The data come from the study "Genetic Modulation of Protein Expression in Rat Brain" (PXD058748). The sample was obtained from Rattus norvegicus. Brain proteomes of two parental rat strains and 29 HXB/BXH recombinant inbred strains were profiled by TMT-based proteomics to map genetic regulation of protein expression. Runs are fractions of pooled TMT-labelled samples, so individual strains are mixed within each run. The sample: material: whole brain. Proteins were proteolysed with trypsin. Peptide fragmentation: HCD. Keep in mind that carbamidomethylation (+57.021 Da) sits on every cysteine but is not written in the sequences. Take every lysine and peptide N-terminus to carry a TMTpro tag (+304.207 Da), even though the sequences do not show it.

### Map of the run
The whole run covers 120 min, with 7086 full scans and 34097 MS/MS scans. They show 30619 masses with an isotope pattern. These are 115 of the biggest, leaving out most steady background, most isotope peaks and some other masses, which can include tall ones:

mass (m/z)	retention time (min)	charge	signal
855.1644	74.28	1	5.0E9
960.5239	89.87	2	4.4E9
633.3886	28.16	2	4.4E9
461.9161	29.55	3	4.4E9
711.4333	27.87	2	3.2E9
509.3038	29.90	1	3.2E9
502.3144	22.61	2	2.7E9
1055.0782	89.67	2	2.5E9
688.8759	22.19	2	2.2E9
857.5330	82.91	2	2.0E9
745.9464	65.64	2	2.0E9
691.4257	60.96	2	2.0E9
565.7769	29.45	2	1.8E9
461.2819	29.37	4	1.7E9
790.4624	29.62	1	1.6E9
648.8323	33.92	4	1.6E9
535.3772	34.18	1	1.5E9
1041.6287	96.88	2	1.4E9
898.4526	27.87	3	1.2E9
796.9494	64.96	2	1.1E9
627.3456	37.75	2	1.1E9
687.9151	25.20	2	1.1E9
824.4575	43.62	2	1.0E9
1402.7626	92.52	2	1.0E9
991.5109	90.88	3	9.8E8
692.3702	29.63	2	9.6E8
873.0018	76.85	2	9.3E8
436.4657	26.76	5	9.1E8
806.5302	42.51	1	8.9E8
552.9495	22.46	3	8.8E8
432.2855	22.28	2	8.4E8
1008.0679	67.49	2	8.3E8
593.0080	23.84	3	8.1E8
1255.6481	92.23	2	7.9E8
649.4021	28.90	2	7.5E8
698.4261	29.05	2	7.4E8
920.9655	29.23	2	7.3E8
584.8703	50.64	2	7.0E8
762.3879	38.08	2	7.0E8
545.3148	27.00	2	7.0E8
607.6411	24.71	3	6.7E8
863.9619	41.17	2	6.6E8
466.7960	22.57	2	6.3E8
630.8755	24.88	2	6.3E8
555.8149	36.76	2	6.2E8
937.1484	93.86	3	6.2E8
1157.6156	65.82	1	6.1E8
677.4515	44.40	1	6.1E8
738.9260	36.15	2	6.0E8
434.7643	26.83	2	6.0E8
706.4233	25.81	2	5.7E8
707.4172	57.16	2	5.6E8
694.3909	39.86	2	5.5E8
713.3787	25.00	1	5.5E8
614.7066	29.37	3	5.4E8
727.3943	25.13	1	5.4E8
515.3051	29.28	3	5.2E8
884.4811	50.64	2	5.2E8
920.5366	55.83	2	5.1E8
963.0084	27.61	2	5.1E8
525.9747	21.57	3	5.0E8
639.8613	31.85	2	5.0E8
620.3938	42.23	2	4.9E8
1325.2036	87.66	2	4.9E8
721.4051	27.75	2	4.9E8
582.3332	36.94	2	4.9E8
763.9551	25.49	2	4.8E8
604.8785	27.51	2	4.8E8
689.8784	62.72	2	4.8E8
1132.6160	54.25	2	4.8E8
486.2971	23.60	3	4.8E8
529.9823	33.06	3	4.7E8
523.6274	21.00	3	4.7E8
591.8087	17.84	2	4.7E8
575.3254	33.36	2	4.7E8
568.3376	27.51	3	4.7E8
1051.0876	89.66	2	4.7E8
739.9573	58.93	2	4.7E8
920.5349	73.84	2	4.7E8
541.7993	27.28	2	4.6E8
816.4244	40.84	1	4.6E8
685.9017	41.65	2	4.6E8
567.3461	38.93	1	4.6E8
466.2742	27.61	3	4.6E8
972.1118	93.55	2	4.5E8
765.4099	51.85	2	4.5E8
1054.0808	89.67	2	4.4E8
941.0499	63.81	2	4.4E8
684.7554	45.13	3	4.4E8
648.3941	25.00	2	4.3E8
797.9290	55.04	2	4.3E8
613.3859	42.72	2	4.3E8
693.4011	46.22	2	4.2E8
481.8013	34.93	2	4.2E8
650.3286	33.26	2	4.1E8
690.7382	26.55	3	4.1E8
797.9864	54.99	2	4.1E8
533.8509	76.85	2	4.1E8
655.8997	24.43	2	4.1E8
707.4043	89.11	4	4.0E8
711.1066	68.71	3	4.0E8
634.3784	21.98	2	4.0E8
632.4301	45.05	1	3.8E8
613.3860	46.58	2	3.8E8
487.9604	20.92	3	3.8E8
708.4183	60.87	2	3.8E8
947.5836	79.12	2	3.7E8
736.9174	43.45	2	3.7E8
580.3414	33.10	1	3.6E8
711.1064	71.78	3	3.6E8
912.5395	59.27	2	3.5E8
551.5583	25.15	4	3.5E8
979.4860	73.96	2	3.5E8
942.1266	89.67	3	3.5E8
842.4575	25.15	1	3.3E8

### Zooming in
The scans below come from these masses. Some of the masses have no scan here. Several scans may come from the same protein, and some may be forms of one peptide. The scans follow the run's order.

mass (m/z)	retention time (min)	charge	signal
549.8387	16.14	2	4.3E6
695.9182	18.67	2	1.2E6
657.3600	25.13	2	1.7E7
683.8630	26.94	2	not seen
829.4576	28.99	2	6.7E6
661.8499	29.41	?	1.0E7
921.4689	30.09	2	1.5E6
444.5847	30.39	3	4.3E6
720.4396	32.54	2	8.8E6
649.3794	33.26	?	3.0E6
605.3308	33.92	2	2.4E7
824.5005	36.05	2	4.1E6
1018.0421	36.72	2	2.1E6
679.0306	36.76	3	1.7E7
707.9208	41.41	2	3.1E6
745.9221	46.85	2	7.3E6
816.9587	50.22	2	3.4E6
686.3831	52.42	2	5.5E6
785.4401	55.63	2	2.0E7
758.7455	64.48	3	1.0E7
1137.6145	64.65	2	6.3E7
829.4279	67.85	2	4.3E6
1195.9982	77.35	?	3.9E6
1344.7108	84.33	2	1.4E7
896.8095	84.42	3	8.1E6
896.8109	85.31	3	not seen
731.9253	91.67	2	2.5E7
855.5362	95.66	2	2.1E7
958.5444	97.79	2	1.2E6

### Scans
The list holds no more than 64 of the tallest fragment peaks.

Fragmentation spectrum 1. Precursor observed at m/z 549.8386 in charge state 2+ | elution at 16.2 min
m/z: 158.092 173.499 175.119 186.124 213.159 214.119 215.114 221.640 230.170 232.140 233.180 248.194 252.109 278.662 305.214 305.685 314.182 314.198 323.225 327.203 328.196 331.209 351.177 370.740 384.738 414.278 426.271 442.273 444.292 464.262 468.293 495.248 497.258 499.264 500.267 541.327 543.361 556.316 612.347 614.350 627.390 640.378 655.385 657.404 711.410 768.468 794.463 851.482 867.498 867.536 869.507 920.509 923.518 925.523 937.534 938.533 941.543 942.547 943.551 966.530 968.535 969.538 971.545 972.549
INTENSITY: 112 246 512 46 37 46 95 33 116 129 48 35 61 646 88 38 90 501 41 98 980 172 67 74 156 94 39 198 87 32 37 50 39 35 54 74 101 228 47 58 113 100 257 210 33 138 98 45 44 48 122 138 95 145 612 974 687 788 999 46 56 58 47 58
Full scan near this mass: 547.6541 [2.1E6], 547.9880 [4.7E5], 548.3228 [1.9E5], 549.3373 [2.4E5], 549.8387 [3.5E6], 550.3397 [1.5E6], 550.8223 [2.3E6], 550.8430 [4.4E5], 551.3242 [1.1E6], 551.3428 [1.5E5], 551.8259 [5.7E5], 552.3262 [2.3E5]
Annotated peaks:
158.092,y1-NH3
175.119,y1
215.114,y2-NH3
232.140,y2
305.214,tag ion
314.182,y3-NH3
327.203,internal NVI
331.209,y3
384.738,b4++
414.278,a1
426.271,internal NVIV
442.273,b1
444.292,y4
541.327,parent-NH3++
543.361,y5
556.316,b2
627.390,a3
640.378,y6-NH3
655.385,b3
657.404,y6
768.468,b4
867.536,b5
Putative IDs:
#1 HNVIVGR (near certain, 99%)
Protein: Structural maintenance of chromosomes protein 3 (Smc3, P97690)

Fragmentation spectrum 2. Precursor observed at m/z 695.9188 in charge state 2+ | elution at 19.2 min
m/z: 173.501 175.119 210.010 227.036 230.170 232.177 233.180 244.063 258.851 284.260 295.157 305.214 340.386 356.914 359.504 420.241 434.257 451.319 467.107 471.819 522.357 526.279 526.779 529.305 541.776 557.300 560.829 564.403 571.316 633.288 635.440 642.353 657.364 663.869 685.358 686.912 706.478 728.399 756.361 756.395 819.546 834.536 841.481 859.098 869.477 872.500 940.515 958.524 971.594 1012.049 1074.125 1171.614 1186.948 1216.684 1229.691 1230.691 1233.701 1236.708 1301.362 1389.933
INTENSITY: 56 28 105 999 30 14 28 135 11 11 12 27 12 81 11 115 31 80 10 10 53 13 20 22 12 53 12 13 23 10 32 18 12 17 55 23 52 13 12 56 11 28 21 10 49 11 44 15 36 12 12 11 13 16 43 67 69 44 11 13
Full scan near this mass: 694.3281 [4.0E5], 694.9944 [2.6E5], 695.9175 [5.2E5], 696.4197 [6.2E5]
Annotated peaks:
305.214,tag ion
420.241,b1
451.319,y1
522.357,y2
529.305,a2
557.300,b2
635.440,y3
657.364,a3
685.358,b3
686.912,parent-H2O++
706.478,y4
728.399,a4
756.395,b4
834.536,y5
841.481,a5
869.477,b5
940.515,b6
971.594,y6
Putative IDs:
#1 DHQALAK (near certain, 99%)
Protein: Protein argonaute-2 (Ago2, Q9QZ81)

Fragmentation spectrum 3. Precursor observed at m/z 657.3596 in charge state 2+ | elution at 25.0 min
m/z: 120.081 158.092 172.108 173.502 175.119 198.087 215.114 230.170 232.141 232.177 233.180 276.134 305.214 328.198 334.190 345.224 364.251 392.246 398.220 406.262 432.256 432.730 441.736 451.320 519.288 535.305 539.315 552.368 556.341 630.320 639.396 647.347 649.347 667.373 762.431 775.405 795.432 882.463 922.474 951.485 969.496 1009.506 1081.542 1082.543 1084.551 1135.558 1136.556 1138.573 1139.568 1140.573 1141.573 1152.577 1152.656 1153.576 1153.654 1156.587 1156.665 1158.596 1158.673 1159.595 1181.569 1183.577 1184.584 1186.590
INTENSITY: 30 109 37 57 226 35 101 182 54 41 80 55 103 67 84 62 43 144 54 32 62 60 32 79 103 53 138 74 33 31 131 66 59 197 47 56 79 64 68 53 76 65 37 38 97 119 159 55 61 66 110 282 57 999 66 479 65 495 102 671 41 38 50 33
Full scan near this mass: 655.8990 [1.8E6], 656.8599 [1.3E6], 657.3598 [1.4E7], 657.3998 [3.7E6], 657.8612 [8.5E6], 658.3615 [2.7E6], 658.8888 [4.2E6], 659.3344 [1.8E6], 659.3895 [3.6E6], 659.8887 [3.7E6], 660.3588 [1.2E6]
Annotated peaks:
120.081,immonium F
158.092,y1-NH3
175.119,y1
215.114,y2-NH3
232.141,y2
305.214,tag ion
328.198,y3-NH3
345.224,y3
364.251,a1
392.246,b1
432.256,y4
519.288,y5
539.315,b2
630.320,y6-NH3
647.347,y6
667.373,b3
775.405,y7
795.432,b4
882.463,b5
922.474,y8
951.485,b6-H2O
969.496,b6
Putative IDs:
#1 SFQQSSLGR (near certain, 99%)
Protein: Matrin-3 (Matr3, P43244)

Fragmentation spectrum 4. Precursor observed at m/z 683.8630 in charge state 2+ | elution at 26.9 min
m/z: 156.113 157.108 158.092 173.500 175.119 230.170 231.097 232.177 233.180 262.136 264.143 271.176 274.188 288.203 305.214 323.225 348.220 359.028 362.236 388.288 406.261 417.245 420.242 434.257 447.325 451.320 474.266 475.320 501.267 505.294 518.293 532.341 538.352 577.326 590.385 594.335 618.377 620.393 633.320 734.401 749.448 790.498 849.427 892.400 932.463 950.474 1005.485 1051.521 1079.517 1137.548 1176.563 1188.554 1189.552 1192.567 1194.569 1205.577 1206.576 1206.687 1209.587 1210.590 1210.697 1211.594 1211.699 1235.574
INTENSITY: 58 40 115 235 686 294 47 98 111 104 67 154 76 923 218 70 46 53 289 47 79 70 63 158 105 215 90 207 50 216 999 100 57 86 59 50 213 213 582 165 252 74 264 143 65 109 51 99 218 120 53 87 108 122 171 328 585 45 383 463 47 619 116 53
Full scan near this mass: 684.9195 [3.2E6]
Annotated peaks:
157.108,y1-H2O
158.092,y1-NH3
175.119,y1
231.097,internal TE
271.176,y2-NH3
288.203,y2
305.214,tag ion
362.236,b1
417.245,y3
447.325,a2
475.320,b2
501.267,y4-NH3
518.293,y4
532.341,b3
633.320,y5
734.401,b5
849.427,b6
892.400,y8
932.463,b7-H2O
950.474,b7
1005.485,y9
1051.521,a8
1079.517,b8
Putative IDs:
#1 GIGSDDTELR (near certain, 99%)
Protein: Protein CASP (Cux1, F1M8J7)

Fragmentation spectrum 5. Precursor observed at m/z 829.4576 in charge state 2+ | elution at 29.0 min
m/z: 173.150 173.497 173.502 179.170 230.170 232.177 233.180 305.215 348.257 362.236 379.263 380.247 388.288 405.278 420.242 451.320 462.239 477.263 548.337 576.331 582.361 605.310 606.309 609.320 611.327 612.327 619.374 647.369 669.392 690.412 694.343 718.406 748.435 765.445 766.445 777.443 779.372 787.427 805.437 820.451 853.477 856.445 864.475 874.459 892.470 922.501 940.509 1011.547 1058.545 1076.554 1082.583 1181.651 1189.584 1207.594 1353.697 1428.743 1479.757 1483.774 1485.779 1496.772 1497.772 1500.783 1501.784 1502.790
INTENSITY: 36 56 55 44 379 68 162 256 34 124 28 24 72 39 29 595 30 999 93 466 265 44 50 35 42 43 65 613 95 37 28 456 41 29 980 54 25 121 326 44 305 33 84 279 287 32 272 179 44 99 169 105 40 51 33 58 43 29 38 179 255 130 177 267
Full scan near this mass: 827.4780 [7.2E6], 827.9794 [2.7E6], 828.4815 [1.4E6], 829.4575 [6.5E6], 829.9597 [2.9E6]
Annotated peaks:
305.215,tag ion
362.236,b1
451.320,y1
477.263,b2
548.337,a3
576.331,b3
582.361,y2
619.374,a4
647.369,b4
669.392,y3
690.412,a5
718.406,b5
748.435,y4-H2O
766.445,y4
777.443,a6
787.427,b6-H2O
805.437,b6
820.451,parent-H2O++
853.477,y5
864.475,a7
874.459,b7-H2O
892.470,b7
922.501,y6-H2O
940.509,y6
1011.547,y7
1058.545,b9-H2O
1076.554,b9
1082.583,y8
1181.651,y9
1189.584,b10-H2O
1207.594,b10
Putative IDs:
#1 GDVAASSPSMK (near certain, 99%)
Protein: AHNAK nucleoprotein (Ahnak, A0ABK0LFP9)

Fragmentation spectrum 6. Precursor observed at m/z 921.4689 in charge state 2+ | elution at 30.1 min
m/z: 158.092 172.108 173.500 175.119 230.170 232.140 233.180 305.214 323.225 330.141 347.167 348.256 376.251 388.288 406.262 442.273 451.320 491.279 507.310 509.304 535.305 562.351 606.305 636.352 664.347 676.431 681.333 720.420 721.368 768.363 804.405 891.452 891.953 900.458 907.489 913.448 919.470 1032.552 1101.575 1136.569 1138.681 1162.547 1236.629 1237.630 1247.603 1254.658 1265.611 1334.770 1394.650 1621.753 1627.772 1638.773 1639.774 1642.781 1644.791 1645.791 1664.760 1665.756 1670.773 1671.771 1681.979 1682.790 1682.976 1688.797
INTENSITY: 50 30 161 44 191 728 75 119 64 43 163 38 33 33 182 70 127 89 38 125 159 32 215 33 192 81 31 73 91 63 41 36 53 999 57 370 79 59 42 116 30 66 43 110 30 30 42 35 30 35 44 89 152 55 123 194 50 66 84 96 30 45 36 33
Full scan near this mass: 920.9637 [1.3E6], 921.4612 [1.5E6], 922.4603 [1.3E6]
Annotated peaks:
158.092,y1-NH3
175.119,y1
232.140,y2
305.214,tag ion
330.141,y3-NH3
347.167,y3
406.262,b1
507.310,a2
535.305,b2
636.352,a3
664.347,b3
721.368,b4
919.470,b6
1032.552,b7
1101.575,b8-H2O
Putative IDs:
#1 TEEGPTLSYGRDGR (near certain, 99%)
Protein: Matrin-3 (Matr3, P43244)

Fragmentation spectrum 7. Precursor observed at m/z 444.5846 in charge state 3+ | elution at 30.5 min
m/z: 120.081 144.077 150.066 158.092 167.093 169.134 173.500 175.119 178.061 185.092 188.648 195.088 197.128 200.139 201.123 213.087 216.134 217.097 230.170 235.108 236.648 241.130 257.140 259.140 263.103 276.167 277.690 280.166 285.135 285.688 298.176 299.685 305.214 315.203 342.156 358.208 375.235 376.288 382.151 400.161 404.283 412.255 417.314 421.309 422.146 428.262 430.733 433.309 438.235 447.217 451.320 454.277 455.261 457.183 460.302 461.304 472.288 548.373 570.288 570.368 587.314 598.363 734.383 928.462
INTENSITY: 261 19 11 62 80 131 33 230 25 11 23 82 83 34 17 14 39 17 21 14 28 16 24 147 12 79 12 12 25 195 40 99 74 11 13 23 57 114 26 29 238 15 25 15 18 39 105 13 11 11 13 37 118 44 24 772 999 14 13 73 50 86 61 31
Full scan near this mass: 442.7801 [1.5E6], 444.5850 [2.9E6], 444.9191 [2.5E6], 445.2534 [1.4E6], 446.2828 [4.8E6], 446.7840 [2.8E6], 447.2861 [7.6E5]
Annotated peaks:
120.081,immonium F
158.092,y1-NH3
167.093,internal GH-CO
169.134,internal PV-CO
175.119,y1
185.092,internal DP-CO
195.088,internal GH
197.128,internal PV
201.123,internal VT
213.087,internal DP
235.108,internal FD-CO
236.648,y4++
257.140,internal HF-CO
259.140,y2-NH3
263.103,internal FD
276.167,y2
280.166,internal PVT-H2O
285.135,internal HF
298.176,internal PVT
299.685,b3++
305.214,tag ion
342.156,internal GHF
358.208,y3-NH3
375.235,y3
376.288,a1
400.161,internal HFD
404.283,b1
430.733,b5++
433.309,a2
454.277,y4-H2O
455.261,y4-NH3
457.183,internal GHFD
461.304,b2
472.288,y4
570.288,y5-NH3
570.368,a3
587.314,y5
598.363,b3
734.383,y6
928.462,y8
Putative IDs:
#1 VGHFDPVTR (near certain, 99%)
Protein: E3 ubiquitin-protein ligase CHIP (Stub1, A6HD62)

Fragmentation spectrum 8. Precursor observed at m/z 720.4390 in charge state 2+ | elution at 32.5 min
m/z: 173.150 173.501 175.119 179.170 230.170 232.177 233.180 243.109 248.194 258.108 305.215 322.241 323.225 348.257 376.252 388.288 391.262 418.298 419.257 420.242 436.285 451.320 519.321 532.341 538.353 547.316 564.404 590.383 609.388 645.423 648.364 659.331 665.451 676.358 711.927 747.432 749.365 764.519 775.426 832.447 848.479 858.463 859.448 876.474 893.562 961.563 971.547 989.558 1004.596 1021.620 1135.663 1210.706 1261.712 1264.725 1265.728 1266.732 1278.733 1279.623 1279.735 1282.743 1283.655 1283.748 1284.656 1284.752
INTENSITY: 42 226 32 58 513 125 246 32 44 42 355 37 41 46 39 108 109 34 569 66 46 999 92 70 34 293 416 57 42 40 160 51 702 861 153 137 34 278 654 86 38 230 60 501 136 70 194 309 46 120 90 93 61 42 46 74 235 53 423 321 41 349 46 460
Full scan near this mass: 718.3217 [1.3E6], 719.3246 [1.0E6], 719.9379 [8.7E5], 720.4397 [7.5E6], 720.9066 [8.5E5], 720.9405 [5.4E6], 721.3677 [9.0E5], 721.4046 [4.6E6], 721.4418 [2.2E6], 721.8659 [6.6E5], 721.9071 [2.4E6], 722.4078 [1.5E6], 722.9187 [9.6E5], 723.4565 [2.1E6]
Annotated peaks:
258.108,internal QE
305.215,tag ion
391.262,a1
419.257,b1
451.320,y1
519.321,a2
547.316,b2
564.404,y2
648.364,a3
659.331,b3-NH3
665.451,y3
676.358,b3
711.927,parent-NH3++
747.432,a4
764.519,y4
775.426,b4
848.479,a5
858.463,b5-H2O
859.448,b5-NH3
876.474,b5
893.562,y5
961.563,a6
971.547,b6-H2O
989.558,b6
1004.596,y6-NH3
1021.620,y6
Putative IDs:
#1 NQEVTIK (near certain, 99%)
Protein: Protein CASP (Cux1, F1M8J7)

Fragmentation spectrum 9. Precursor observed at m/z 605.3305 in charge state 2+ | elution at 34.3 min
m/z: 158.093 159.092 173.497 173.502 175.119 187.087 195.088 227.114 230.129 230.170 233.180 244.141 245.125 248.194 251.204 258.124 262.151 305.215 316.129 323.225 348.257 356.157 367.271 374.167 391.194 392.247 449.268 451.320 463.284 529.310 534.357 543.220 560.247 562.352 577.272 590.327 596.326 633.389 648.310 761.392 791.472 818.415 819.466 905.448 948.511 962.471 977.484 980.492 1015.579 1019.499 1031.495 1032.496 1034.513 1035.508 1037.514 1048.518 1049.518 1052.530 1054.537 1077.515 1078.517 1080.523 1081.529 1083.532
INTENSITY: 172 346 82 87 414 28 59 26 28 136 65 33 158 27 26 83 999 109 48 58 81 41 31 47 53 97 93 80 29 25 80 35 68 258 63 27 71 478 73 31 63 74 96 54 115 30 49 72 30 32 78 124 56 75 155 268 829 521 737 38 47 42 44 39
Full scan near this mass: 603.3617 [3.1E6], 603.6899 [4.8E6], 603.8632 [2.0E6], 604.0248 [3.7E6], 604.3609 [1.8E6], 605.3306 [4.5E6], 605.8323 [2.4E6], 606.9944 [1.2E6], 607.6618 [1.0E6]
Annotated peaks:
158.093,y1-NH3
159.092,immonium W
175.119,y1
230.129,internal AW-CO
244.141,y2-H2O
245.125,y2-NH3
258.124,internal AW
262.151,y2
305.215,tag ion
316.129,internal WE
374.167,y3-NH3
391.194,y3
392.247,b1
449.268,b2
534.357,a3
560.247,y4-NH3
562.352,b3
577.272,y4
596.326,parent-H2O++
633.389,b4
648.310,y5
761.392,y6
791.472,a5
818.415,y7
819.466,b5
948.511,b6
Putative IDs:
#1 SGLAWESR (near certain, 99%)
Protein: Chondroitin sulfate proteoglycan 5 (Cspg5, Q9ERQ6)

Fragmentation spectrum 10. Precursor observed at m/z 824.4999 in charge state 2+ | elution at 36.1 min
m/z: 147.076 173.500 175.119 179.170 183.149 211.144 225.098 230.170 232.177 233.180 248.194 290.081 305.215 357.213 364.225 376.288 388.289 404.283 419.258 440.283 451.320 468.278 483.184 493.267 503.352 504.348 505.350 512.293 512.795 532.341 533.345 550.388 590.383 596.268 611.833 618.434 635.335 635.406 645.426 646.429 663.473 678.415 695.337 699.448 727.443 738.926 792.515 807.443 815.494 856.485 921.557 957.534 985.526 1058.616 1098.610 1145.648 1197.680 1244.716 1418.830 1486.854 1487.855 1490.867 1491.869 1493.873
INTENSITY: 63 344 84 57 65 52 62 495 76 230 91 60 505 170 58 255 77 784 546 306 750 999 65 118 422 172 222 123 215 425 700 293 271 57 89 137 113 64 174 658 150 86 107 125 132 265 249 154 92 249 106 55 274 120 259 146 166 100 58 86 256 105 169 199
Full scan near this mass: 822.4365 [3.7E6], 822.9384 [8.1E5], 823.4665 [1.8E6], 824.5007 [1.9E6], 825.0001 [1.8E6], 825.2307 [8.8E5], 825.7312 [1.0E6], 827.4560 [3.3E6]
Annotated peaks:
305.215,tag ion
364.225,b4++
376.288,a1
404.283,b1
451.320,y1
483.184,internal SHEE
493.267,b6++
503.352,b2
550.388,y2
590.383,b3
663.473,y3
699.448,a4
727.443,b4
792.515,y4
815.494,parent-H2O++
856.485,b5
921.557,y5
957.534,a6
985.526,b6
1058.616,y6
1098.610,b7
1145.648,y7
1197.680,b8
1244.716,y8
Putative IDs:
#1 VVSHEEIVK (near certain, 99%)
Protein: P-type phospholipid transporter (Abcb1a, A0A9K3Y745)

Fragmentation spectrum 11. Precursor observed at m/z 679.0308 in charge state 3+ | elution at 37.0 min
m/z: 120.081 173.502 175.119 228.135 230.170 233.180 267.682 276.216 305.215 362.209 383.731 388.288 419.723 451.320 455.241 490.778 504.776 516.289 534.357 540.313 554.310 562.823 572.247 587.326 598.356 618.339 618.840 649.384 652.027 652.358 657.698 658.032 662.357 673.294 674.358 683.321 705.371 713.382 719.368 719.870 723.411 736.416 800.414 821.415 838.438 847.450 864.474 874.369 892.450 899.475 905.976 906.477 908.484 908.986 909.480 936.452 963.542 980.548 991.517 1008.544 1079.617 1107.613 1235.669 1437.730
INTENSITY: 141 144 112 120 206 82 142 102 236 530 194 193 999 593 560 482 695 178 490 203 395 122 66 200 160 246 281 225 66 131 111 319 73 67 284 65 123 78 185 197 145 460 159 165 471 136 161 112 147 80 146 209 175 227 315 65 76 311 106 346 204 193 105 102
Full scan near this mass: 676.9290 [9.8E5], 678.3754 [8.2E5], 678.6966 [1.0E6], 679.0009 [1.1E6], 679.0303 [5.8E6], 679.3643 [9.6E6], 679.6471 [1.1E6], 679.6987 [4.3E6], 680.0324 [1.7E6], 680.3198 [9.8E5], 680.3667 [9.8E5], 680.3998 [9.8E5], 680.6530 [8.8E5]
Annotated peaks:
120.081,immonium F
228.135,internal VQ
305.215,tag ion
362.209,b3++
419.723,b4++
451.320,y1
455.241,b5++
504.776,b6++
534.357,y2-CH4SO
554.310,b7++
598.356,y2
618.339,b8++
618.840,b8++ M+1
649.384,y3-CH4SO
657.698,parent-CH4SO+++
713.382,y3
719.368,b10++
719.870,b10++ M+1
723.411,b3
736.416,y4-CH4SO
800.414,y4
821.415,b4-NH3
838.438,b4
864.474,y5-CH4SO
892.450,b5-NH3
909.480,b5
963.542,y6-CH4SO
980.548,a6
991.517,b6-NH3
1008.544,b6
1079.617,a7
1107.613,b7
1235.669,b8
1437.730,b10
Putative IDs:
#1 RFDDAVVQSDM(+15.99)K (near certain, 99%)
Protein: Heat shock cognate 71 kDa protein (Hspa8, P63018)

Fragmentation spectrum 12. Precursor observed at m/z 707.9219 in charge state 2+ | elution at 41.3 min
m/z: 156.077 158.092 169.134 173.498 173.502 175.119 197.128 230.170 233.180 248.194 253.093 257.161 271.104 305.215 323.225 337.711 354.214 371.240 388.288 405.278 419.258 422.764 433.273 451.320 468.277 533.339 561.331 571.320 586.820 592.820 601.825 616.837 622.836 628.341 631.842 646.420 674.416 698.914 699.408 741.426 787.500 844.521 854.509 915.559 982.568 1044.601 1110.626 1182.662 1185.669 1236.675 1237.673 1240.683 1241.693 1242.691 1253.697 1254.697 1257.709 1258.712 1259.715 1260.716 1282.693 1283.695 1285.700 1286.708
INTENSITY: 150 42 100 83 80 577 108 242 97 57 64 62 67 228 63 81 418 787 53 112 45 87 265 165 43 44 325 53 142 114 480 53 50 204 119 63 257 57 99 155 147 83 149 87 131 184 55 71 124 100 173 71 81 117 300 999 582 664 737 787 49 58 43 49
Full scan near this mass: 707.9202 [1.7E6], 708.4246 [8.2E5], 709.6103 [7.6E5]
Annotated peaks:
158.092,y1-NH3
175.119,y1
257.161,y2-NH3
305.215,tag ion
354.214,y3-NH3
371.240,y3
405.278,a1
433.273,b1
533.339,a2
561.331,b2
571.320,y5
628.341,y6
646.420,a3
674.416,b3
698.914,parent-H2O++
699.408,parent-NH3++
741.426,y7
787.500,b4
844.521,b5
854.509,y8
915.559,b6
982.568,y9
1044.601,b7
Putative IDs:
#1 QQLLGAEPVR (near certain, 99%)
Protein: UBX domain protein 6 (Ubxn6, A0A0G2K012)

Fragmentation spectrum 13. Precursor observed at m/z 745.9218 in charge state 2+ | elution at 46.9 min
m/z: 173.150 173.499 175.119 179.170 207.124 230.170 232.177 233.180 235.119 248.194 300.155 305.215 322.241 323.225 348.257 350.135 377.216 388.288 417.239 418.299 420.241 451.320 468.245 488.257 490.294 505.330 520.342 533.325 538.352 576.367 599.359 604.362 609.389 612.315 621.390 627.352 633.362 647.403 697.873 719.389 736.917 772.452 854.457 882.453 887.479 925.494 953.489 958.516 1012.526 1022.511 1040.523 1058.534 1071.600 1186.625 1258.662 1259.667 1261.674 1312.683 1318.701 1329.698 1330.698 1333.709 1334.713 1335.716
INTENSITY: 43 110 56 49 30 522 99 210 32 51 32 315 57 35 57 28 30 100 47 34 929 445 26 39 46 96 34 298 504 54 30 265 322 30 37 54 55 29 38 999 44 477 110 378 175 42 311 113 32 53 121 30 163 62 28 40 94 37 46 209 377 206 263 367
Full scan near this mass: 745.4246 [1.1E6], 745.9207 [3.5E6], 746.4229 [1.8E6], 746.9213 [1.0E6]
Annotated peaks:
300.155,internal LAD
305.215,tag ion
350.135,internal ADY
420.241,b1
451.320,y1
505.330,a2
520.342,y2-H2O
533.325,b2
538.352,y2
576.367,a3
604.362,b3
609.389,y3
719.389,b4
736.917,parent-H2O++
772.452,y4
854.457,a5
882.453,b5
887.479,y5
925.494,a6
953.489,b6
958.516,y6
1012.526,a7
1022.511,b7-H2O
1040.523,b7
1071.600,y7
Putative IDs:
#1 DLADYASK (near certain, 99%)
Protein: Ubiquitin conjugation factor E4 A (Ube4a, Q6P7A2)

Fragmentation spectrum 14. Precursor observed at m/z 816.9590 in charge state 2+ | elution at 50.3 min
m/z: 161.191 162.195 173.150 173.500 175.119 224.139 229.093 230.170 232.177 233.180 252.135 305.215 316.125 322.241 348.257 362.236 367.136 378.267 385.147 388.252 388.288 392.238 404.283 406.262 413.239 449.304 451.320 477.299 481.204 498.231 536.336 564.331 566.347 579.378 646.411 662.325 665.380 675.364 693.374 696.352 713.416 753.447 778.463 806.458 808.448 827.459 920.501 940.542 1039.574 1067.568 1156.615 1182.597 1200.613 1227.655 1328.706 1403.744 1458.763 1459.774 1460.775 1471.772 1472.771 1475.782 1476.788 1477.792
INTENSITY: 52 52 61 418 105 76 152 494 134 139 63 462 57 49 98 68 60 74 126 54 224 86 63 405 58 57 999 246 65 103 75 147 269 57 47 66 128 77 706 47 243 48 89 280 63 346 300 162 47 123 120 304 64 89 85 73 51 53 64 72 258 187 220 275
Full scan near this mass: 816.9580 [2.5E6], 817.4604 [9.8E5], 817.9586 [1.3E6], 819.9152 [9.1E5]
Annotated peaks:
305.215,tag ion
378.267,a1
406.262,b1
449.304,a2
451.320,y1
477.299,b2
536.336,a3
564.331,b3
566.347,y2
665.380,a4
675.364,b4-H2O
693.374,b4
713.416,y3
778.463,a5
806.458,b5
808.448,parent-NH3++
827.459,y4
920.501,b6
940.542,y5
1039.574,a7
1067.568,b7
1156.615,y7
1182.597,b8
1227.655,y8
Putative IDs:
#1 TASEINFDK (near certain, 99%)
Protein: Mitogen-activated protein kinase kinase kinase kinase (Map4k5, A0A8I6AJ75)

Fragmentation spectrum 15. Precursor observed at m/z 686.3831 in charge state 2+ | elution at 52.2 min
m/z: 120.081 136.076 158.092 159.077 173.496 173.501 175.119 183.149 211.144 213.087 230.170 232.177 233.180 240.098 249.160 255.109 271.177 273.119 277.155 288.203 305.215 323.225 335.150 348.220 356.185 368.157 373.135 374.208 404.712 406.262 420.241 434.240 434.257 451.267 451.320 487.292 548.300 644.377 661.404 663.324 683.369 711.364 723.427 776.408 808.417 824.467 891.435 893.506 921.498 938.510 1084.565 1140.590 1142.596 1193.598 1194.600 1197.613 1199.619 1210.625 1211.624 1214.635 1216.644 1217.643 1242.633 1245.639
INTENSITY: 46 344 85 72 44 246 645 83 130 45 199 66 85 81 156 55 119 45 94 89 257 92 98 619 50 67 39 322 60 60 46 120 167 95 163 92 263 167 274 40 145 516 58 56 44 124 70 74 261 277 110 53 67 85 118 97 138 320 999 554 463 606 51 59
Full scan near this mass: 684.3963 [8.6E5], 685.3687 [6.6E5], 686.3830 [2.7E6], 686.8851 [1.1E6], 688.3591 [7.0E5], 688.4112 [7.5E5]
Annotated peaks:
136.076,immonium Y
158.092,y1-NH3
175.119,y1
271.177,y2-NH3
288.203,y2
305.215,tag ion
374.208,internal YPL
406.262,a1
434.240,y3-NH3
434.257,b1
451.267,y3
487.292,internal PLYI
548.300,b2
644.377,y5-NH3
661.404,y5
683.369,a3
711.364,b3
808.417,b4
824.467,y6
893.506,a5
921.498,b5
938.510,y7
1084.565,b6
Putative IDs:
#1 ENYPLYIR (near certain, 99%)
Protein: Trafficking protein particle complex subunit 2-like protein (Trappc2l, B2RYU6)

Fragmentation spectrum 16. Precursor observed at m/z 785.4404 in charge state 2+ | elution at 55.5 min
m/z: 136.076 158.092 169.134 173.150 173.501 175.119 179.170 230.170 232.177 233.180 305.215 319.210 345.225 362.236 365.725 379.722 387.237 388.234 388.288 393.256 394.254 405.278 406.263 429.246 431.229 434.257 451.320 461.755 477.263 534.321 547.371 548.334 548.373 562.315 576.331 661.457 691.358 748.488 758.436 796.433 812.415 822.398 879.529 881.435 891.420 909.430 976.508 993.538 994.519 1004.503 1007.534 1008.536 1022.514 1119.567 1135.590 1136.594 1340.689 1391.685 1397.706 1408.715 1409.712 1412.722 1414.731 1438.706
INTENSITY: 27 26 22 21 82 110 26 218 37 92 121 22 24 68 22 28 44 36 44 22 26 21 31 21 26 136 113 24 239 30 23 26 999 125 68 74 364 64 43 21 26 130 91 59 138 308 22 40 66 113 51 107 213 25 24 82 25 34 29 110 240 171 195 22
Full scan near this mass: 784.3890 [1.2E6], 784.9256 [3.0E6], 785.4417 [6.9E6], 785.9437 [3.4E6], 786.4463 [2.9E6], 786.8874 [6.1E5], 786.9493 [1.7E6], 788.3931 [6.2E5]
Annotated peaks:
305.215,tag ion
362.236,b1
451.320,y1
477.263,b2
548.334,a3
548.373,y2
576.331,b3
661.457,y3
691.358,b4
748.488,y4
822.398,b5
879.529,y5
881.435,a6
891.420,b6-H2O
909.430,b6
994.519,a7
1004.503,b7-H2O
1022.514,b7
1119.567,b8
Putative IDs:
#1 GDVDMSLPK (near certain, 99%)
Protein: AHNAK nucleoprotein (Ahnak, A0ABK0LFP9)
Likely interfering peptide: EQPVYAMTGLR, charge 2, m/z 784.93; its peaks: y1 175.119, y3 345.225, b2 562.315, b4 758.436, y9 1007.534, y10 1135.590

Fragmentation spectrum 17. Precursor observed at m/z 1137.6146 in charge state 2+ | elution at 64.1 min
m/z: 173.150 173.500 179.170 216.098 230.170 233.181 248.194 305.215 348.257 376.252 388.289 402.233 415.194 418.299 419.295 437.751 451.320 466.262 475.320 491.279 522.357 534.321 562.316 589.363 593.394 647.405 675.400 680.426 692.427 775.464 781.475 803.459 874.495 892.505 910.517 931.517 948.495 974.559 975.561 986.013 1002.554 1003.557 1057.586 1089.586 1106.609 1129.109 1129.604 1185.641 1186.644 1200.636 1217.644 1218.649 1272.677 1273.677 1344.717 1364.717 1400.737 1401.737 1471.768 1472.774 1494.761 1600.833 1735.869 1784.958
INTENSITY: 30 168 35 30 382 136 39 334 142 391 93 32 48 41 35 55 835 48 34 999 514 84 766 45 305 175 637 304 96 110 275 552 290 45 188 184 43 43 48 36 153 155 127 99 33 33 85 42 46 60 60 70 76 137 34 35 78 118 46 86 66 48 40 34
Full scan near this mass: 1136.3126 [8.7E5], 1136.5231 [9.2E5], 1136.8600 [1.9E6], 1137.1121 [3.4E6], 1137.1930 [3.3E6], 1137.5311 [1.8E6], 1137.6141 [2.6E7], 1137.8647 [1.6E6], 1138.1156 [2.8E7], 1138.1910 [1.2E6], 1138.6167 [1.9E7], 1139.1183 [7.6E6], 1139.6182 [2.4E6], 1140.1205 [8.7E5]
Annotated peaks:
216.098,internal SQ
305.215,tag ion
348.257,a1
376.252,b1
451.320,y1
491.279,b2
522.357,y2
534.321,a3
562.316,b3
593.394,y3
647.405,a4
675.400,b4
680.426,y4
775.464,a5
781.475,y5
803.459,b5
874.495,b6
892.505,y6-H2O
910.517,y6
931.517,b7
974.559,a8
975.561,a8 M+1
1002.554,b8
1003.557,b8 M+1
1057.586,y7
1089.586,b9
1129.109,parent-NH3++
1129.604,parent-NH3++ M+1
1185.641,y8
1186.644,y8 M+1
1217.644,b10
1218.649,b10 M+1
1272.677,y9
1364.717,b11
1400.737,y11
1401.737,y11 M+1
1471.768,y12
Putative IDs:
#1 ADALQAGASQFETSAAK (near certain, 99%)
Protein: Vesicle-associated membrane protein 2 (Vamp2, P63045) (or a close relative)

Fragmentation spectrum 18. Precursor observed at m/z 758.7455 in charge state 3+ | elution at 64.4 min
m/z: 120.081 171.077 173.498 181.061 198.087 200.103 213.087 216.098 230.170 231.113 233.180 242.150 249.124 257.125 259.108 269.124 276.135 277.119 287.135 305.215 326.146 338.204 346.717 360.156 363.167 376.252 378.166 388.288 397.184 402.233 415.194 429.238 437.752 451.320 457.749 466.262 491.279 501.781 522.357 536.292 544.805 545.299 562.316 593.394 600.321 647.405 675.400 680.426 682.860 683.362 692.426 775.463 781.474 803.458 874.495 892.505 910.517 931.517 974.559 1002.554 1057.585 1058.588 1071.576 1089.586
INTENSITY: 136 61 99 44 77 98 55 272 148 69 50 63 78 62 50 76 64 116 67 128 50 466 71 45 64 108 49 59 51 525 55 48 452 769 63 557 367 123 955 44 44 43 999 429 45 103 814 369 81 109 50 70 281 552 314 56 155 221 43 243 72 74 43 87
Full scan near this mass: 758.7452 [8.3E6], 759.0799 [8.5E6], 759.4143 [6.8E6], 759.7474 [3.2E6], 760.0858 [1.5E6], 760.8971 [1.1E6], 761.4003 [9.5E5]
Same neutral mass as scan 17, in a different charge state and at about the same time. Shared peaks include scan 17's b9, y1, y2, y3, y4, y5, y6 and y7.
Annotated peaks:
120.081,immonium F
198.087,internal SQ-H2O
200.103,internal QA
216.098,internal SQ
242.150,internal LQ
249.124,internal FE-CO
257.125,internal QAG
259.108,internal FE-H2O
269.124,internal ASQ-H2O
276.135,internal QF
277.119,internal FE
287.135,internal ASQ
305.215,tag ion
360.156,internal FET-H2O
363.167,internal SQF
376.252,b1
378.166,internal FET
451.320,y1
491.279,b2
522.357,y2
562.316,b3
593.394,y3
647.405,a4
675.400,b4
680.426,y4
775.463,a5
781.474,y5
803.458,b5
874.495,b6
892.505,y6-H2O
910.517,y6
931.517,b7
974.559,a8
1002.554,b8
1057.585,y7
1058.588,y7 M+1
1071.576,b9-H2O
1089.586,b9
Putative IDs:
#1 ADALQAGASQFETSAAK (near certain, 99%)
Protein: Vesicle-associated membrane protein 2 (Vamp2, P63045) (or a close relative)

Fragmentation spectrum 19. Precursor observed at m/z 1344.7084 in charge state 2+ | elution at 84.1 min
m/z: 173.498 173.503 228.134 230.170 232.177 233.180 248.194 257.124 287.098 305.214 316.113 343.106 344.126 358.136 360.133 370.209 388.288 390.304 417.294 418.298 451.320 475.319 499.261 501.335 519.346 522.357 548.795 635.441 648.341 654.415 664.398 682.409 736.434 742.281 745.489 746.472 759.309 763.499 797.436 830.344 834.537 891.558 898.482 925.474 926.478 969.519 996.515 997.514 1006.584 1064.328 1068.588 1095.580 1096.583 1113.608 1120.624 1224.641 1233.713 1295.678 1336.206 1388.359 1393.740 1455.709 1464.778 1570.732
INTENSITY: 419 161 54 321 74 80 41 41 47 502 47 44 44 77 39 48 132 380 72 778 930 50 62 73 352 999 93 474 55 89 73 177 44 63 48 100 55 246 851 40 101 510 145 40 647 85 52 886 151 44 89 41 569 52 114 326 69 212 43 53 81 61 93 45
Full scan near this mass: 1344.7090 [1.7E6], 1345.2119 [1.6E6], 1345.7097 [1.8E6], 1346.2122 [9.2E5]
Annotated peaks:
228.134,internal VQ
257.124,internal GAQ
287.098,internal NDG
305.214,tag ion
316.113,internal DEA
358.136,internal NDGA
360.133,internal QAC
370.209,internal AVQA
390.304,a1
418.298,b1
451.320,y1
501.335,b2-H2O
519.346,b2
522.357,y2
635.441,y3
654.415,a3
664.398,b3-H2O
682.409,b3
745.489,y4-H2O
746.472,y4-NH3
763.499,y4
797.436,b4
834.537,y5
891.558,y6
898.482,a5
926.478,b5
969.519,a6
997.514,b6
1006.584,y7
1068.588,a7
1096.583,b7
1120.624,y8
1224.641,b8
1233.713,y9
1295.678,b9
1336.206,parent-NH3++
1393.740,y10
1455.709,b10
1464.778,y11
Putative IDs:
#1 LTYDEAVQACLNDGAQIAK (near certain, 99%)
Protein: Hyaluronan and proteoglycan link protein 1 (Hapln1, P03994)

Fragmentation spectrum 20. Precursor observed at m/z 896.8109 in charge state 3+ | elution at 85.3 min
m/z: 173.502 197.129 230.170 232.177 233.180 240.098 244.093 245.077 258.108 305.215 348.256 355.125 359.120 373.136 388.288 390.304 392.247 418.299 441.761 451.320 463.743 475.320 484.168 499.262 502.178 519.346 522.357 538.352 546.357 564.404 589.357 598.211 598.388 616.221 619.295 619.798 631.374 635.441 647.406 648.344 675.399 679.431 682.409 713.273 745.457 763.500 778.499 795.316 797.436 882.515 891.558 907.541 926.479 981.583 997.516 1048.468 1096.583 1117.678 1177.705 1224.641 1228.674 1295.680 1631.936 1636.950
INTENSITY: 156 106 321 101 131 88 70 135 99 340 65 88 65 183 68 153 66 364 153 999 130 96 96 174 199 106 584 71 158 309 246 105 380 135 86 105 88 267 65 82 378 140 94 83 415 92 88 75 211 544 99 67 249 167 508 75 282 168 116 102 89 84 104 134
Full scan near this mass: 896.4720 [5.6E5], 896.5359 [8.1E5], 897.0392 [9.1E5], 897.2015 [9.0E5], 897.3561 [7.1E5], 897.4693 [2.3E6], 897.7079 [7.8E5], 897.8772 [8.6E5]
The same neutral mass as scan 19, in a different charge state. Recurring here: that scan's b7, b8, b9, y1, y2, y3, y4 and y6.
Annotated peaks:
244.093,internal DGA
305.215,tag ion
390.304,a1
418.299,b1
451.320,y1
519.346,b2
522.357,y2
635.441,y3
682.409,b3
763.500,y4
797.436,b4
891.558,y6
926.479,b5
997.516,b6
1096.583,b7
1224.641,b8
1295.680,b9
Putative IDs:
#1 LTYDEAVQACLNDGAQIAK (near certain, 99%)
Protein: Hyaluronan and proteoglycan link protein 1 (Hapln1, P03994)

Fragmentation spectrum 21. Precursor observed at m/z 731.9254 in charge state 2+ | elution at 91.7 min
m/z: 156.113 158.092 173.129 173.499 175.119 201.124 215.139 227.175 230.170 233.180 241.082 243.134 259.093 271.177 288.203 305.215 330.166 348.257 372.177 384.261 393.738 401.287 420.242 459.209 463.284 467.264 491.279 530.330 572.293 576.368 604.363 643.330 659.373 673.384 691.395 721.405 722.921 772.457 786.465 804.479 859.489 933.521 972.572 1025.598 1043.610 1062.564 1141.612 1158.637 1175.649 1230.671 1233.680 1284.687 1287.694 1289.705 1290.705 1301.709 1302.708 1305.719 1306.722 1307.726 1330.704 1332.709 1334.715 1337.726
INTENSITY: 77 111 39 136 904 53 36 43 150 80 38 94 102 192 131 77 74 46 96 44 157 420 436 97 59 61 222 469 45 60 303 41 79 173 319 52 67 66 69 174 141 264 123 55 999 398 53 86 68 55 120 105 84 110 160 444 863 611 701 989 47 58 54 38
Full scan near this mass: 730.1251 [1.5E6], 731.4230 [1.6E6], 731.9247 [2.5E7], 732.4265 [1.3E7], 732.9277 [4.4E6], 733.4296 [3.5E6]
Annotated peaks:
158.092,y1-NH3
173.129,internal LS-CO
175.119,y1
201.124,internal LS
215.139,internal LE-CO
227.175,internal IL
241.082,internal EE-H2O
243.134,internal LE
259.093,internal EE
271.177,y2-NH3
288.203,y2
305.215,tag ion
330.166,internal SLE
372.177,internal LEE
384.261,y3-NH3
401.287,y3
420.242,b1
459.209,internal SLEE
463.284,a2
491.279,b2
530.330,y4
576.368,a3
604.363,b3
659.373,y5
673.384,b4-H2O
691.395,b4
722.921,parent-H2O++
772.457,y6
786.465,b5-H2O
804.479,b5
859.489,y7
933.521,b6
972.572,y8
1025.598,y9-H2O
1043.610,y9
1062.564,b7
1175.649,b8
Putative IDs:
#1 DALSLEEILR (near certain, 99%)
Protein: Spire-type actin nucleation factor 1 (Spire1, A0A0G2JZR0)

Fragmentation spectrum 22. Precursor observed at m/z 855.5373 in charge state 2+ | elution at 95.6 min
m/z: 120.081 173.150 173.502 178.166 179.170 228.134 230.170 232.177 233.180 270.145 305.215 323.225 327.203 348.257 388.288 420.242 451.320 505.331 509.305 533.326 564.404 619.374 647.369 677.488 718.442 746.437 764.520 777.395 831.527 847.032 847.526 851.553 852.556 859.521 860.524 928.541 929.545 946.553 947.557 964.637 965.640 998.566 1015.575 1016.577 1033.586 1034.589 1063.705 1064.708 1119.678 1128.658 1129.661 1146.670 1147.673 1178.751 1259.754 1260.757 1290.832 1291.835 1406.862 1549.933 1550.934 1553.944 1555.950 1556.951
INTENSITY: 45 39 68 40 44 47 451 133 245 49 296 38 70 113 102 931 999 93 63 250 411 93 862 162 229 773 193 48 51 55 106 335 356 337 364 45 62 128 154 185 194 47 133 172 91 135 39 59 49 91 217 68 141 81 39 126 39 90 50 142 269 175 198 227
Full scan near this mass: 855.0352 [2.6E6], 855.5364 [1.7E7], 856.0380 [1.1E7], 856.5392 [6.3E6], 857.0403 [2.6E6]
Annotated peaks:
228.134,internal LN
305.215,tag ion
327.203,internal LNV
420.242,b1
451.320,y1
505.331,a2
533.326,b2
564.404,y2
619.374,a3
647.369,b3
677.488,y3
718.442,a4
746.437,b4
764.520,y4
831.527,a5
851.553,y5
852.556,y5 M+1
859.521,b5
860.524,b5 M+1
928.541,b6-H2O
946.553,b6
964.637,y6
965.640,y6 M+1
1015.575,b7-H2O
1033.586,b7
1063.705,y7
1128.658,b8-H2O
1146.670,b8
1259.754,b9
1290.832,y9
Putative IDs:
#1 DLNVISSLLK (near certain, 99%)
Protein: Rho GTPase activating protein 23 (Arhgap23, F1M2D4)

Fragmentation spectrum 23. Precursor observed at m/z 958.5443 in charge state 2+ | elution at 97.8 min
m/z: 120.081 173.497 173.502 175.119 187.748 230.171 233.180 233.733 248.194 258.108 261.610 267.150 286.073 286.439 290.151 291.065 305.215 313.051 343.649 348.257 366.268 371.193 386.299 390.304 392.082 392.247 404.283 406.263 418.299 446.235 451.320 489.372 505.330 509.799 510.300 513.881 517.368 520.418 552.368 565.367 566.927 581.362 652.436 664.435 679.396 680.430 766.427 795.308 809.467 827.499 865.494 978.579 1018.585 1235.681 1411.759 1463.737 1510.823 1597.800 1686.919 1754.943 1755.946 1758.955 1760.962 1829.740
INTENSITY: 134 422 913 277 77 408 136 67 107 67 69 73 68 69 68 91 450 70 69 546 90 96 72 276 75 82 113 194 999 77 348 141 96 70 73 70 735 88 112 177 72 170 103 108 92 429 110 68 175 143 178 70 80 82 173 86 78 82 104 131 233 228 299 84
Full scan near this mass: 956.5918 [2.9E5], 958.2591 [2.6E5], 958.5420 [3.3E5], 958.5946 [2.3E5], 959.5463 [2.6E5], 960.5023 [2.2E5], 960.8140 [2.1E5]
Annotated peaks:
120.081,immonium F
175.119,y1
305.215,tag ion
406.263,b1
505.330,b2
679.396,b4
766.427,b5
809.467,y6
865.494,b6
978.579,b7
1235.681,b9
1411.759,y12
1510.823,y13
Putative IDs:
#1 TVSSSVIEQLFFVR (very likely, 90%)
Protein: COUP transcription factor 2 (Nr2f2, O09018)

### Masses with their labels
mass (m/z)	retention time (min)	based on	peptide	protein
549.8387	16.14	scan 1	HNVIVGR	Smc3
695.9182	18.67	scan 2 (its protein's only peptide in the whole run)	DHQALAK	Ago2 (rests on one peptide)
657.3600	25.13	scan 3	SFQQSSLGR	Matr3
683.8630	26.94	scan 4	GIGSDDTELR	Cux1
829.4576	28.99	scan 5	GDVAASSPSMK	Ahnak
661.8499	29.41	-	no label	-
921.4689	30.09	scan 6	TEEGPTLSYGRDGR	Matr3
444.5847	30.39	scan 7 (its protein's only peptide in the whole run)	VGHFDPVTR	Stub1 (rests on one peptide)
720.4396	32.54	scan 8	NQEVTIK	Cux1
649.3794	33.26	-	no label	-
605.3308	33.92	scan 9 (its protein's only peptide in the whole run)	SGLAWESR	Cspg5 (rests on one peptide)
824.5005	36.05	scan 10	VVSHEEIVK	Abcb1a
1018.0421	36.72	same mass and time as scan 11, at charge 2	RFDDAVVQSDM(+15.99)K	Hspa8
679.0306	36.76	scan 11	RFDDAVVQSDM(+15.99)K	Hspa8
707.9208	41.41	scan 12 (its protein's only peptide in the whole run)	QQLLGAEPVR	Ubxn6 (rests on one peptide)
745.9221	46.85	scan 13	DLADYASK	Ube4a
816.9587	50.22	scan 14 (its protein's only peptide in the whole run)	TASEINFDK	Map4k5 (rests on one peptide)
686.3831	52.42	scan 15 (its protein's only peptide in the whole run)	ENYPLYIR	Trappc2l (rests on one peptide)
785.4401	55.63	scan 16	GDVDMSLPK	Ahnak
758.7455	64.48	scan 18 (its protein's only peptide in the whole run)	ADALQAGASQFETSAAK	Vamp2 (or a close relative) (rests on one peptide)
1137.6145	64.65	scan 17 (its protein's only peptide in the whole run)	ADALQAGASQFETSAAK	Vamp2 (or a close relative) (rests on one peptide)
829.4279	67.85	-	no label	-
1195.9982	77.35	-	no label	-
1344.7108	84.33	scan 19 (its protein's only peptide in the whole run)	LTYDEAVQACLNDGAQIAK	Hapln1 (rests on one peptide)
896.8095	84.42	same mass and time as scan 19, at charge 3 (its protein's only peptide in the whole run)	LTYDEAVQACLNDGAQIAK	Hapln1 (rests on one peptide)
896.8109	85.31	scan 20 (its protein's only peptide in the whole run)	LTYDEAVQACLNDGAQIAK	Hapln1 (rests on one peptide)
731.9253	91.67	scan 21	DALSLEEILR	Spire1
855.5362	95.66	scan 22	DLNVISSLLK	Arhgap23
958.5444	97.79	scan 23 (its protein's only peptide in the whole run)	TVSSSVIEQLFFVR	Nr2f2 (rests on one peptide)

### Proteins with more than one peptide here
- Scans 3 and 6: 2 peptides of Matrin-3 (Matr3, P43244). These scans cover residues 4-12 and 150-163 of its 845 residues.
- Scans 4 and 8: 2 peptides of Protein CASP (Cux1, F1M8J7). These scans cover residues 230-236 and 646-655 of its 763 residues.
- Scans 5 and 16: 2 peptides of AHNAK nucleoprotein (Ahnak, A0ABK0LFP9). These scans cover residues 3250-3258 and 5115-5125 of its 5678 residues.